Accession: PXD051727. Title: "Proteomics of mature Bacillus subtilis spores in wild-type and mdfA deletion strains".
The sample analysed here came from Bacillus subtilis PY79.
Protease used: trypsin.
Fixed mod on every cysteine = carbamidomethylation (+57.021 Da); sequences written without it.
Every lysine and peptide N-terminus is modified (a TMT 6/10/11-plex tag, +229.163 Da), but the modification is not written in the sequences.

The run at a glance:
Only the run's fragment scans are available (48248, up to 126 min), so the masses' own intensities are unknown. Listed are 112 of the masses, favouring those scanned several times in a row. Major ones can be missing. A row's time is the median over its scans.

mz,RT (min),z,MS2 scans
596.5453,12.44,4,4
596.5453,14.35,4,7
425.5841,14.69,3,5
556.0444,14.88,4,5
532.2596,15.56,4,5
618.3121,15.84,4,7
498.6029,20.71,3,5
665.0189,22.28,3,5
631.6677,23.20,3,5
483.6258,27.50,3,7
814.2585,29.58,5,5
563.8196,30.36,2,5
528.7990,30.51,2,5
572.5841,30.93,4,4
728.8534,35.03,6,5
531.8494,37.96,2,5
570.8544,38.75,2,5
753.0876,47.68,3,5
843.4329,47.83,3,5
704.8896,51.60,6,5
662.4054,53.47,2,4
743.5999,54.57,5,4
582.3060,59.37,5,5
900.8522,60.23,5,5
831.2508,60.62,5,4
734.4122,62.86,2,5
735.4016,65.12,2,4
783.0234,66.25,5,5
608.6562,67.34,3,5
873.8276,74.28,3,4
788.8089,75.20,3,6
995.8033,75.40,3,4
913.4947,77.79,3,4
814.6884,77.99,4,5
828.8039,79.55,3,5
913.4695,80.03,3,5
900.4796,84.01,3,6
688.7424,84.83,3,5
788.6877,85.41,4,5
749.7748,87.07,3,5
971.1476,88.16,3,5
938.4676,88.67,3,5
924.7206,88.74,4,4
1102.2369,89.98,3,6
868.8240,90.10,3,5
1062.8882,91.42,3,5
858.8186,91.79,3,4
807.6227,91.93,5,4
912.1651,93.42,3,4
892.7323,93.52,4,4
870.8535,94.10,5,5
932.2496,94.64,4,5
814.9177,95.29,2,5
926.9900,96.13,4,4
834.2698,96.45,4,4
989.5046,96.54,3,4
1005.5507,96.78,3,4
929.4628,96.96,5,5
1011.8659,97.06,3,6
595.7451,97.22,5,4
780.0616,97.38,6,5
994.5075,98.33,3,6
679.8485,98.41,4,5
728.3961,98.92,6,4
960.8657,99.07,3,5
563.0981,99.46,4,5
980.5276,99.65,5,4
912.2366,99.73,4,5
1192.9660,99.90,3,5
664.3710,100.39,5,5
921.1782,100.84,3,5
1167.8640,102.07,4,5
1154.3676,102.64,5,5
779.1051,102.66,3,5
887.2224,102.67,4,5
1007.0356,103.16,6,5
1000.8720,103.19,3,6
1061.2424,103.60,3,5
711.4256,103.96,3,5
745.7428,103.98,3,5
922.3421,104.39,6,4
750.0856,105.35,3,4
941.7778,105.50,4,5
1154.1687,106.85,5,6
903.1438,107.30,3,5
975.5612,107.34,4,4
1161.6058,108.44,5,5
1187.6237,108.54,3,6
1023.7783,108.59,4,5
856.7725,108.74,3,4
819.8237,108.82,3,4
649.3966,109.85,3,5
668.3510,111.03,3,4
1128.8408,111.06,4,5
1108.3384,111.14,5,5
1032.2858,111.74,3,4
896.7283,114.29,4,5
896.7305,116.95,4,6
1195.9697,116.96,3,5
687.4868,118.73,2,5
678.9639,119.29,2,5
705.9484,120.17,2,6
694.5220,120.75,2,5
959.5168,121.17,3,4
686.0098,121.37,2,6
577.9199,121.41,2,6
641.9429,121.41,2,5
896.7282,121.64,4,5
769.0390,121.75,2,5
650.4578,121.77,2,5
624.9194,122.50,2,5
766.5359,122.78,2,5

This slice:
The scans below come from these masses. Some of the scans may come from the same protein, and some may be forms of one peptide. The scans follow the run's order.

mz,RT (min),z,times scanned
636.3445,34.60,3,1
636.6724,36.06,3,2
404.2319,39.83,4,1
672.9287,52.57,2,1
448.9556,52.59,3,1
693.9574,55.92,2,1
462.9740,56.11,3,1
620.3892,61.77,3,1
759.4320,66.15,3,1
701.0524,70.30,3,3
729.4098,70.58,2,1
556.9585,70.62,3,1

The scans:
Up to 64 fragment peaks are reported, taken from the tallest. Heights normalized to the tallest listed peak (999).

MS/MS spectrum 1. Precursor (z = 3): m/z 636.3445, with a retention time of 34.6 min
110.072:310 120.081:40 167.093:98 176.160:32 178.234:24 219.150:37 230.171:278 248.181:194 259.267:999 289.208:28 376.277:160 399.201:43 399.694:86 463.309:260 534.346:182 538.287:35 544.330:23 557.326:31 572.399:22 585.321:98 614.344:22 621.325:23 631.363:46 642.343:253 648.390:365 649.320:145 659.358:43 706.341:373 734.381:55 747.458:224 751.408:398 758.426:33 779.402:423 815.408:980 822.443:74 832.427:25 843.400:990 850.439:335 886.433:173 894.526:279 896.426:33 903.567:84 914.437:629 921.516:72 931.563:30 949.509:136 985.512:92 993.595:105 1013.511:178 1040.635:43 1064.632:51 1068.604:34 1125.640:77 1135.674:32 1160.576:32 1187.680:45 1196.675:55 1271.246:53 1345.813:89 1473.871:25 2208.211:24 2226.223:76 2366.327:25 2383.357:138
Possible identities:
#1 SM(ox)GQGHAVFVNASK 99%
Source protein: High-affinity zinc uptake system protein ZnuA (znuA, O34966)
Annotated peaks: {"110.072": "imm(H)", "120.081": "imm(F)", "230.171": "cleaved tag", "289.208": "a1", "376.277": "y1", "463.309": "y2", "534.346": "y3", "585.321": "b4-CH4SO", "621.325": "b10-H2O²⁺", "631.363": "y4-NH3", "642.343": "b5-CH4SO", "648.390": "y4", "649.320": "b4", "706.341": "b5", "747.458": "y5", "779.402": "b6-CH4SO", "815.408": "a6", "843.400": "b6", "850.439": "b7-CH4SO", "894.526": "y6", "896.426": "b7-H2O", "914.437": "b7", "949.509": "b8-CH4SO", "985.512": "a8", "993.595": "y7", "1013.511": "b8", "1064.632": "y8", "1160.576": "b9"}

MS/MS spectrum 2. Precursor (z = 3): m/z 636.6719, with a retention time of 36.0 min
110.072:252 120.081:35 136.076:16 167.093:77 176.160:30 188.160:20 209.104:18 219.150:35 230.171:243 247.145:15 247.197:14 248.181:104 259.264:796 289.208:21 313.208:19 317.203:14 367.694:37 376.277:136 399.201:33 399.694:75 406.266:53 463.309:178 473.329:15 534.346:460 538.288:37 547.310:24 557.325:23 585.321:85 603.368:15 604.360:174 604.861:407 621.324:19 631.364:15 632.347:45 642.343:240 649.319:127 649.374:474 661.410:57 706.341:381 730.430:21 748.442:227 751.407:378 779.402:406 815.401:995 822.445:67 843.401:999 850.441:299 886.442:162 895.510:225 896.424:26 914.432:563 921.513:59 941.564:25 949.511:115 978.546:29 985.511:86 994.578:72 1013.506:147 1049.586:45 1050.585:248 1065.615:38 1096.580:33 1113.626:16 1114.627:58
Against scan 1, this peptide measures about 0.98 Da heavier. The peaks in common include that scan's b4, b5, b6, b7, b8, y1, y2 and y3. Moved by the same mass: scan 1's y4 to 649.374, y5 to 748.442, y6 to 895.510, y7 to 994.578, y8 to 1065.615.
Possible identities:
#1 SM(ox)GQGHAVFVN(deam)ASK 99%
Source protein: High-affinity zinc uptake system protein ZnuA (znuA, O34966)
Annotated peaks: {"110.072": "imm(H)", "120.081": "imm(F)", "209.104": "internal-HA", "219.150": "internal-VF-CO", "230.171": "cleaved tag", "247.145": "internal-VF", "289.208": "a1", "317.203": "b1", "376.277": "y1", "463.309": "y2", "534.346": "y3", "585.321": "b4-CH4SO", "621.324": "b10-H2O²⁺", "631.364": "y4-H2O", "632.347": "y4-NH3", "642.343": "b5-CH4SO", "649.319": "b4", "649.374": "y4", "706.341": "b5", "730.430": "y5-H2O", "748.442": "y5", "779.402": "b6-CH4SO", "815.401": "a6", "843.401": "b6", "850.441": "b7-CH4SO", "886.442": "a7", "895.510": "y6", "896.424": "b7-H2O", "914.432": "b7", "949.511": "b8-CH4SO", "985.511": "a8", "994.578": "y7", "1013.506": "b8", "1065.615": "y8", "1096.580": "b9-CH4SO"}

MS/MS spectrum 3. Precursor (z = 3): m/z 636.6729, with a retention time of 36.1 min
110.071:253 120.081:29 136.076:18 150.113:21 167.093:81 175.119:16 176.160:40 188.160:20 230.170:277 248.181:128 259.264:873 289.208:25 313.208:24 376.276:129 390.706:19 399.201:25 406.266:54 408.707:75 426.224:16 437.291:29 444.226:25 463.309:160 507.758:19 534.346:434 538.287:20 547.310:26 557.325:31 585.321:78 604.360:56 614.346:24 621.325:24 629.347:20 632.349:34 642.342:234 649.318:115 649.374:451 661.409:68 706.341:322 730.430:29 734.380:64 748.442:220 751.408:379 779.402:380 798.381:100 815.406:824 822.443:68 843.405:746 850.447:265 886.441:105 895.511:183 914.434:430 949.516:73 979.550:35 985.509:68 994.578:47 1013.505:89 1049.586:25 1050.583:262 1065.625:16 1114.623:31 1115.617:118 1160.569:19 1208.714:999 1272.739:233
Same precursor as scan 2 and at about the same time. Recurring here: that scan's y1, y2, y3, y4, y5, y6, y7 and y8.
Possible identities:
#1 SM(ox)GQGHAVFVN(deam)ASK 99%
Source protein: High-affinity zinc uptake system protein ZnuA (znuA, O34966)
Annotated peaks: {"110.071": "imm(H)", "120.081": "imm(F)", "230.170": "cleaved tag", "289.208": "a1", "376.276": "y1", "463.309": "y2", "534.346": "y3", "585.321": "b4-CH4SO", "621.325": "b10-H2O²⁺", "632.349": "y4-NH3", "642.342": "b5-CH4SO", "649.318": "b4", "649.374": "y4", "706.341": "b5", "730.430": "y5-H2O", "748.442": "y5", "779.402": "b6-CH4SO", "815.406": "a6", "843.405": "b6", "886.441": "a7", "895.511": "y6", "914.434": "b7", "985.509": "a8", "994.578": "y7", "1013.505": "b8", "1065.625": "y8", "1160.569": "b9"}

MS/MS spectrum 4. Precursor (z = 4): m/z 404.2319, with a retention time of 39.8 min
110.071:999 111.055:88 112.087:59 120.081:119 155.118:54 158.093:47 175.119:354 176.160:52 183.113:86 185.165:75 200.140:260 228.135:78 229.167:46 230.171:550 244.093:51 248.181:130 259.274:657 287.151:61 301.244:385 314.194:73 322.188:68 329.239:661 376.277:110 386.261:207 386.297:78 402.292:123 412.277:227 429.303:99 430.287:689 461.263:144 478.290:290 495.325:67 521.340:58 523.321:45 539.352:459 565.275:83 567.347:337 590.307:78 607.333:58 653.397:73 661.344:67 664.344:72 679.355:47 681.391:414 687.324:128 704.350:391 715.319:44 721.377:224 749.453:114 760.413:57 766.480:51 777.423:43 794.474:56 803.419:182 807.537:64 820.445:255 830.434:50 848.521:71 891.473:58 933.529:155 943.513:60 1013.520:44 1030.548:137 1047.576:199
Possible identities:
#1 VTHNLVNEFRR 99%
Source protein: Transcriptional regulatory protein DegU (degU, P13800)
Annotated peaks: {"110.071": "imm(H)", "112.087": "imm(R-NH3)", "120.081": "imm(F)", "158.093": "y1-NH3", "175.119": "y1", "200.140": "internal-NL-CO", "228.135": "internal-NL", "230.171": "cleaved tag", "244.093": "internal-NE", "301.244": "a1", "314.194": "y2-NH3", "329.239": "b1", "402.292": "a2", "412.277": "b2-H2O", "430.287": "b2", "461.263": "y3-NH3", "478.290": "y3", "539.352": "a3", "567.347": "b3", "590.307": "y4-NH3", "607.333": "y4", "653.397": "a4", "681.391": "b4", "704.350": "y5-NH3", "721.377": "y5", "766.480": "a5", "794.474": "b5", "803.419": "y6-NH3", "820.445": "y6", "933.529": "y7", "1030.548": "y8-NH3", "1047.576": "y8"}

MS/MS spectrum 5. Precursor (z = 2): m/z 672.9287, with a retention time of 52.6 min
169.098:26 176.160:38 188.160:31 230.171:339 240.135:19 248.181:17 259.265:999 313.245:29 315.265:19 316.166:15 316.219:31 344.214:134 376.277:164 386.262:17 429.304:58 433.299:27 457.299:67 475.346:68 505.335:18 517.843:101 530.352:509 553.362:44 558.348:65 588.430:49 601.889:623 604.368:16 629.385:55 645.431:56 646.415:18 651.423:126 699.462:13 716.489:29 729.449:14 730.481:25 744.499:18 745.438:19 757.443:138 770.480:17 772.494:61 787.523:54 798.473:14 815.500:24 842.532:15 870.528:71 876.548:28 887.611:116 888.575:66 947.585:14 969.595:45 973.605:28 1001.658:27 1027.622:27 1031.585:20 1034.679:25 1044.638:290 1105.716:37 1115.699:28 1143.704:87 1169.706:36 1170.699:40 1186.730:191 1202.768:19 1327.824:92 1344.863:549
Possible identities:
#1 NITAQIVK 90%
Source protein: High-affinity zinc uptake system protein ZnuA (znuA, O34966)
Annotated peaks: {"230.171": "cleaved tag", "316.219": "a1", "344.214": "b1", "376.277": "y1", "429.304": "a2", "457.299": "b2", "475.346": "y2", "530.352": "a3", "558.348": "b3", "588.430": "y3", "629.385": "b4", "699.462": "y4-NH3", "716.489": "y4", "729.449": "a5", "757.443": "b5", "787.523": "y5", "842.532": "a6", "870.528": "b6", "888.575": "y6", "969.595": "b7", "1001.658": "y7", "1344.863": "prec"}

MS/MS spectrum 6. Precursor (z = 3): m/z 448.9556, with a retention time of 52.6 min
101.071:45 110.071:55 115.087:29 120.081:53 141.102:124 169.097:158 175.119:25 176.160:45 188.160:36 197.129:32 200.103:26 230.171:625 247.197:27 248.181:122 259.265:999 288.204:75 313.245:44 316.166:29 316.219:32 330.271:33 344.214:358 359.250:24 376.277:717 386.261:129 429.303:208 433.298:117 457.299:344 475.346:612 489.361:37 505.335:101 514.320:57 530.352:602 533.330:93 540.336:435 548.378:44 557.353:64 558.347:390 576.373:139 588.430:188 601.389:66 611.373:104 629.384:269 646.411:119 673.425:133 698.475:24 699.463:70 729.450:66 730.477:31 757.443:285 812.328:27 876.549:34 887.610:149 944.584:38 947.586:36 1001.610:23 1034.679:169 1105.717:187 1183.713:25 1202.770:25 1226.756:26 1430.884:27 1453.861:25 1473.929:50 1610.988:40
Same neutral mass as scan 5, at another charge and at about the same time. The peaks in common include that scan's b1, b2, b3, b4, b5, y1, y2 and y3.
Possible identities:
#1 NITAQIVK 90%
Source protein: High-affinity zinc uptake system protein ZnuA (znuA, O34966)
Annotated peaks: {"101.071": "imm(Q)", "200.103": "internal-AQ", "230.171": "cleaved tag", "316.219": "a1", "344.214": "b1", "359.250": "y1-NH3", "376.277": "y1", "429.303": "a2", "457.299": "b2", "475.346": "y2", "530.352": "a3", "540.336": "b3-H2O", "558.347": "b3", "588.430": "y3", "601.389": "a4", "611.373": "b4-H2O", "629.384": "b4", "698.475": "y4-H2O", "699.463": "y4-NH3", "729.450": "a5", "757.443": "b5"}

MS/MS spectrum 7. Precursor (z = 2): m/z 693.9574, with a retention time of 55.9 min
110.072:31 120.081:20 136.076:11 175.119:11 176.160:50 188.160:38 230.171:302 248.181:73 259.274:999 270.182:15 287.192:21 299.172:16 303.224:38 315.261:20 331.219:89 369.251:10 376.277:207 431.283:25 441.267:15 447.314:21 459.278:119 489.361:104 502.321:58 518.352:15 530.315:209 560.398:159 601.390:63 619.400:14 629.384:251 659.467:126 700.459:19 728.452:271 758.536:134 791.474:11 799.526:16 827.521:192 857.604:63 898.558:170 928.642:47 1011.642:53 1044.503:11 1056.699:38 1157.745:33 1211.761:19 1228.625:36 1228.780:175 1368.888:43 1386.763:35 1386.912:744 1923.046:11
Possible identities:
#1 TQAVVVAIK 99%
Source protein: Transcriptional regulatory protein DegU (degU, P13800)
Annotated peaks: {"230.171": "cleaved tag", "270.182": "internal-AVV", "299.172": "internal-QAV", "303.224": "a1", "331.219": "b1", "369.251": "internal-AVVV", "376.277": "y1", "431.283": "a2", "441.267": "b2-H2O", "459.278": "b2", "489.361": "y2", "502.321": "a3", "530.315": "b3", "560.398": "y3", "601.390": "a4", "629.384": "b4", "659.467": "y4", "700.459": "a5", "728.452": "b5", "758.536": "y5", "799.526": "a6", "827.521": "b6", "857.604": "y6", "898.558": "b7", "928.642": "y7", "1011.642": "b8", "1056.699": "y8", "1386.912": "prec"}

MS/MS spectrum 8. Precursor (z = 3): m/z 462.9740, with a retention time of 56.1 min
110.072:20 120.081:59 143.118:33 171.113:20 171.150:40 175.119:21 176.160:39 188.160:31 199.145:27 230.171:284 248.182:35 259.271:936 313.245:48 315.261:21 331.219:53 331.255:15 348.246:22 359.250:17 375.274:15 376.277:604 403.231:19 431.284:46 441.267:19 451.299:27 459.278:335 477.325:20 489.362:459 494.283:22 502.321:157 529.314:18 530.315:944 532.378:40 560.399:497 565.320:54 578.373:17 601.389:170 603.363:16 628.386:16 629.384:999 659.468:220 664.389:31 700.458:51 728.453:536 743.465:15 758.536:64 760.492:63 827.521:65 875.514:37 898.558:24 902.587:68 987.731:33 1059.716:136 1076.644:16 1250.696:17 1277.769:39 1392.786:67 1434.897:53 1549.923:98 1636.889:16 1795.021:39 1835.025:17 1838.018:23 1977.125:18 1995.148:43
Same neutral mass as scan 7, at another charge and at about the same time. The peaks in common include scan 7's b5, b6, b7, y1, y2, y3, y4 and y5.
Possible identities:
#1 TQAVVVAIK 99%
Source protein: Transcriptional regulatory protein DegU (degU, P13800)
Annotated peaks: {"143.118": "internal-AV-CO", "171.113": "internal-AV", "171.150": "internal-VV-CO", "199.145": "internal-VV", "230.171": "cleaved tag", "331.219": "b1", "359.250": "y1-NH3", "376.277": "y1", "431.284": "a2", "441.267": "b2-H2O", "459.278": "b2", "489.362": "y2", "502.321": "a3", "530.315": "b3", "560.399": "y3", "601.389": "a4", "629.384": "b4", "659.468": "y4", "700.458": "a5", "728.453": "b5", "758.536": "y5", "827.521": "b6", "898.558": "b7"}

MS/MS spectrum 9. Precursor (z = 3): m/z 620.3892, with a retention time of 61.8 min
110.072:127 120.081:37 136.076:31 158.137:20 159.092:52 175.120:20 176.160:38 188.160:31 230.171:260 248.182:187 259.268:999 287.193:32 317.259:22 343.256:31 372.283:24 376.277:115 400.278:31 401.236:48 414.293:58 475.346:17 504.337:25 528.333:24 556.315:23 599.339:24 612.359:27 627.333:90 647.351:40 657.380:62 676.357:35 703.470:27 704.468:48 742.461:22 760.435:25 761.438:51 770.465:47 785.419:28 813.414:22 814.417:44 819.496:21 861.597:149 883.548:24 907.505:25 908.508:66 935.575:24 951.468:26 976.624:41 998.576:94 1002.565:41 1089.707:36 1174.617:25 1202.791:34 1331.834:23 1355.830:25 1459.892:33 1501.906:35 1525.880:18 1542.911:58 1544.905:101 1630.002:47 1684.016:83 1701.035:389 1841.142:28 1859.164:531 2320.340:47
Possible identities:
#1 GIQELIDKQK 99%
Source protein: Ribonuclease PH (rph, P28619)
Annotated peaks: {"230.171": "cleaved tag", "287.193": "b1", "372.283": "a2", "376.277": "y1", "400.278": "b2", "504.337": "y2", "528.333": "b3", "657.380": "b4", "770.465": "b5", "861.597": "y3", "883.548": "b6", "976.624": "y4", "998.576": "b7", "1089.707": "y5", "1202.791": "y6", "1331.834": "y7", "1355.830": "b8", "1459.892": "y8", "1859.164": "prec"}
Another precursor seems to contribute: GNPEWHFIGSLQSR (3+, m/z 619.66): y1 175.120, b2 401.236, b4 627.333, y6 647.351, y7 760.435, b5 813.414, y8 907.505

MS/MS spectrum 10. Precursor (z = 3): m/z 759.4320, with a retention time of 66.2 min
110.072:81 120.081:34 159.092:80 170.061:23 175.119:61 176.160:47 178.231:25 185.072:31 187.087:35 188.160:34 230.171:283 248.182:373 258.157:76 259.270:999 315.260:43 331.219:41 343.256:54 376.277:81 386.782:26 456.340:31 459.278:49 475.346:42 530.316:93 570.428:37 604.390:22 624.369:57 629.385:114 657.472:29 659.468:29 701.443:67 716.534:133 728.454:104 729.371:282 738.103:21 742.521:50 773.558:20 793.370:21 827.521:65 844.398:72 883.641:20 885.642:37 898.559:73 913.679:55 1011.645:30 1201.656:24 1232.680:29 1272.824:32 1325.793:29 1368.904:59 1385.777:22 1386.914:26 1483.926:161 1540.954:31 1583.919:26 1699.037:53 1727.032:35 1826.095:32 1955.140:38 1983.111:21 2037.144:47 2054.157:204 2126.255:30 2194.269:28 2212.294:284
Compared with scan 7, the neutral mass is about 889.37 Da heavier. Shared peaks include scan 7's b1, b2, b3, b4, b5, b6, b7 and b8.
Possible identities:
#1 TQAVVVAIKN(deam)GWVEM(ox)R 98%
Source protein: Transcriptional regulatory protein DegU (degU, P13800)
Annotated peaks: {"159.092": "imm(W)", "175.119": "y1", "230.171": "cleaved tag", "258.157": "y2-CH4SO", "331.219": "b1", "459.278": "b2", "530.316": "b3", "629.385": "b4", "728.454": "b5", "729.371": "y6-CH4SO", "738.103": "prec-CH4SO³⁺", "793.370": "y6", "827.521": "b6", "844.398": "y7-CH4SO", "898.559": "b7", "1011.645": "b8", "1201.656": "y8-CH4SO", "1368.904": "b9", "1385.777": "y10-CH4SO", "1483.926": "b10", "1540.954": "b11", "1583.919": "y12-CH4SO", "1699.037": "a12", "1727.032": "b12", "1826.095": "b13", "1955.140": "b14"}

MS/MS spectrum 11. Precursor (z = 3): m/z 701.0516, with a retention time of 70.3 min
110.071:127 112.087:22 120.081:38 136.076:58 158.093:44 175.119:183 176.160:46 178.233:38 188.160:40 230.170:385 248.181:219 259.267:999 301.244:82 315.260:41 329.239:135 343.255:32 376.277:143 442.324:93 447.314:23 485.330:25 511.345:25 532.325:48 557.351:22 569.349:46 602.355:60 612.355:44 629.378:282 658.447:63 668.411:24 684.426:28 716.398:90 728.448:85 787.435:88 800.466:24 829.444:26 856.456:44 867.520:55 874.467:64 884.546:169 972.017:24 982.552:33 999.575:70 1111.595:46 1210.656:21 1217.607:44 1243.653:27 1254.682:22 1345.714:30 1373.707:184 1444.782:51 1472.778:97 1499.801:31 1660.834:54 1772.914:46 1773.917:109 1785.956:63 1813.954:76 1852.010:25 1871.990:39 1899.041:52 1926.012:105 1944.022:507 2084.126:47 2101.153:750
Possible identities:
#1 VICNASVEDRVPPFLR 99%
Source protein: Ribonuclease PH (rph, P28619)
Annotated peaks: {"112.087": "imm(R-NH3)", "120.081": "imm(F)", "158.093": "y1-NH3", "175.119": "y1", "230.170": "cleaved tag", "301.244": "a1", "329.239": "b1", "442.324": "b2", "532.325": "y4", "602.355": "b3", "612.355": "y5-NH3", "629.378": "y5", "716.398": "b4", "728.448": "y6", "787.435": "b5", "856.456": "b6-H2O", "867.520": "y7-NH3", "874.467": "b6", "884.546": "y7", "982.552": "y8-NH3", "999.575": "y8", "1111.595": "y9-NH3", "1210.656": "y10-NH3", "1217.607": "b9", "1345.714": "a10", "1373.707": "b10", "1444.782": "a11", "1472.778": "b11", "1499.801": "y13", "1772.914": "y15", "1785.956": "a14", "1813.954": "b14", "2101.153": "prec"}

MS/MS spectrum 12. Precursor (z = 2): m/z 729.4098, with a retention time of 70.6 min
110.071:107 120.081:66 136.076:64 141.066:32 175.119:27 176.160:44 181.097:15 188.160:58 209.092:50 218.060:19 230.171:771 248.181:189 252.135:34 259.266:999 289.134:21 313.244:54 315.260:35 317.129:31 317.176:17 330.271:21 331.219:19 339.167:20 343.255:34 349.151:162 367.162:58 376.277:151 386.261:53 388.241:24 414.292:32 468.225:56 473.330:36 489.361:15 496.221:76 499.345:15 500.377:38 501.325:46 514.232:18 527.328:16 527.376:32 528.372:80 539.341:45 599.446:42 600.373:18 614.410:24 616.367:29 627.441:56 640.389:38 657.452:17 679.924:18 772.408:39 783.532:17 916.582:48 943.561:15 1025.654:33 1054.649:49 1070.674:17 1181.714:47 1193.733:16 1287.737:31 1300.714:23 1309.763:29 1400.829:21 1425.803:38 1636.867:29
Possible identities: no peptide assigned

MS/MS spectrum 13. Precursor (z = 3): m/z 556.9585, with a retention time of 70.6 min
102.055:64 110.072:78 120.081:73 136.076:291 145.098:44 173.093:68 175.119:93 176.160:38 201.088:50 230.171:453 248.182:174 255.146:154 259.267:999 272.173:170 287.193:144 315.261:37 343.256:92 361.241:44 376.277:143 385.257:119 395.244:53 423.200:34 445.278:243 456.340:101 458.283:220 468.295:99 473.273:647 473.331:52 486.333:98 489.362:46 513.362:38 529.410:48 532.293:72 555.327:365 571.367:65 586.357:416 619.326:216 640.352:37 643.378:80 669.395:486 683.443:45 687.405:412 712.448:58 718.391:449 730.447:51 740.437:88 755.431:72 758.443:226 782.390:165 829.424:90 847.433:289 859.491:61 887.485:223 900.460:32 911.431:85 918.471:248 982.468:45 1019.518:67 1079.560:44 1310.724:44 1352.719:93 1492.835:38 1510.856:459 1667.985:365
Possible identities:
#1 GWITAEYSM(ox)LPR 99%
Source protein: Ribonuclease PH (rph, P28619)
Annotated peaks: {"102.055": "imm(E)", "136.076": "imm(Y)", "145.098": "internal-TA-CO", "173.093": "internal-TA", "175.119": "y1", "201.088": "internal-AE", "230.171": "cleaved tag", "255.146": "y2-NH3", "272.173": "y2", "287.193": "b1", "385.257": "y3", "445.278": "a2", "468.295": "y4-CH4SO", "473.273": "b2", "532.293": "y4", "555.327": "y5-CH4SO", "586.357": "b3", "619.326": "y5", "669.395": "b4-H2O", "687.405": "b4", "718.391": "y6-CH4SO", "730.447": "a5", "740.437": "b5-H2O", "758.443": "b5", "782.390": "y6", "847.433": "y7-CH4SO", "859.491": "a6", "887.485": "b6", "911.431": "y7", "918.471": "y8-CH4SO", "982.468": "y8", "1019.518": "y9-CH4SO"}

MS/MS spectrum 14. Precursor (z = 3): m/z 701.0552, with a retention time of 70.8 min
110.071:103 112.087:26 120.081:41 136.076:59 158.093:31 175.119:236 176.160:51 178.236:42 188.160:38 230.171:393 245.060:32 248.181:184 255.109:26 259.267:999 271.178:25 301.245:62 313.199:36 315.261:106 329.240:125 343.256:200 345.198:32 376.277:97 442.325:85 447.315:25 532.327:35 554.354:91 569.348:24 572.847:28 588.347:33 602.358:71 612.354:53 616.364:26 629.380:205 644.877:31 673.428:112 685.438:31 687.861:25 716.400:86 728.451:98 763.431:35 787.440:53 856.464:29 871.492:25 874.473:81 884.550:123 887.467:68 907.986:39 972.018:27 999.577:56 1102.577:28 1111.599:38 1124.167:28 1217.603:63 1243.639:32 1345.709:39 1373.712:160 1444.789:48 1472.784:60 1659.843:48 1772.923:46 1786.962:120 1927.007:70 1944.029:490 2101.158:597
The same precursor as scan 11. Shared peaks include scan 11's b11, y1, y4, y5, y6, y7, y8 and y15.
Possible identities:
#1 VICNASVEDRVPPFLR 99%
Source protein: Ribonuclease PH (rph, P28619)
Annotated peaks: {"112.087": "imm(R-NH3)", "120.081": "imm(F)", "158.093": "y1-NH3", "175.119": "y1", "230.171": "cleaved tag", "271.178": "y2-NH3", "301.245": "a1", "329.240": "b1", "442.325": "b2", "532.327": "y4", "602.358": "b3", "612.354": "y5-NH3", "629.380": "y5", "716.400": "b4", "728.451": "y6", "787.440": "b5", "856.464": "b6-H2O", "874.473": "b6", "884.550": "y7", "999.577": "y8", "1102.577": "b8", "1111.599": "y9-NH3", "1217.603": "b9", "1345.709": "a10", "1373.712": "b10", "1444.789": "a11", "1472.784": "b11", "1659.843": "y14", "1772.923": "y15", "2101.158": "prec"}

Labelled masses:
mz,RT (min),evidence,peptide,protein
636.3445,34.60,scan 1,SM(ox)GQGHAVFVNASK,znuA
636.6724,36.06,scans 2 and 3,SM(ox)GQGHAVFVN(deam)ASK,znuA
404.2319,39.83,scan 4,VTHNLVNEFRR,degU
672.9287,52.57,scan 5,NITAQIVK,znuA
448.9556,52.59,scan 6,NITAQIVK,znuA
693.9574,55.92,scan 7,TQAVVVAIK,degU
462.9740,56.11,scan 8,TQAVVVAIK,degU
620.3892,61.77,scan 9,GIQELIDKQK,rph
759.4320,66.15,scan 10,TQAVVVAIKN(deam)GWVEM(ox)R,degU
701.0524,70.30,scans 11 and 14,VICNASVEDRVPPFLR,rph
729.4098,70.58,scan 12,unknown,-
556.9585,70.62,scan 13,GWITAEYSM(ox)LPR,rph

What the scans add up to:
- Scans 1, 2, 3, 5 and 6: 2 peptides of High-affinity zinc uptake system protein ZnuA (znuA, O34966). These scans cover residues 106-119 and 162-169 of its 319 residues.
- Scans 4, 7, 8 and 10: 3 peptides of Transcriptional regulatory protein DegU (degU, P13800). These scans cover residues 131-141 and 214-229 of its 229 residues.
- Scans 9, 11, 13 and 14: 3 peptides of Ribonuclease PH (rph, P28619). These scans cover residues 37-52, 57-68 and 225-234 of its 245 residues.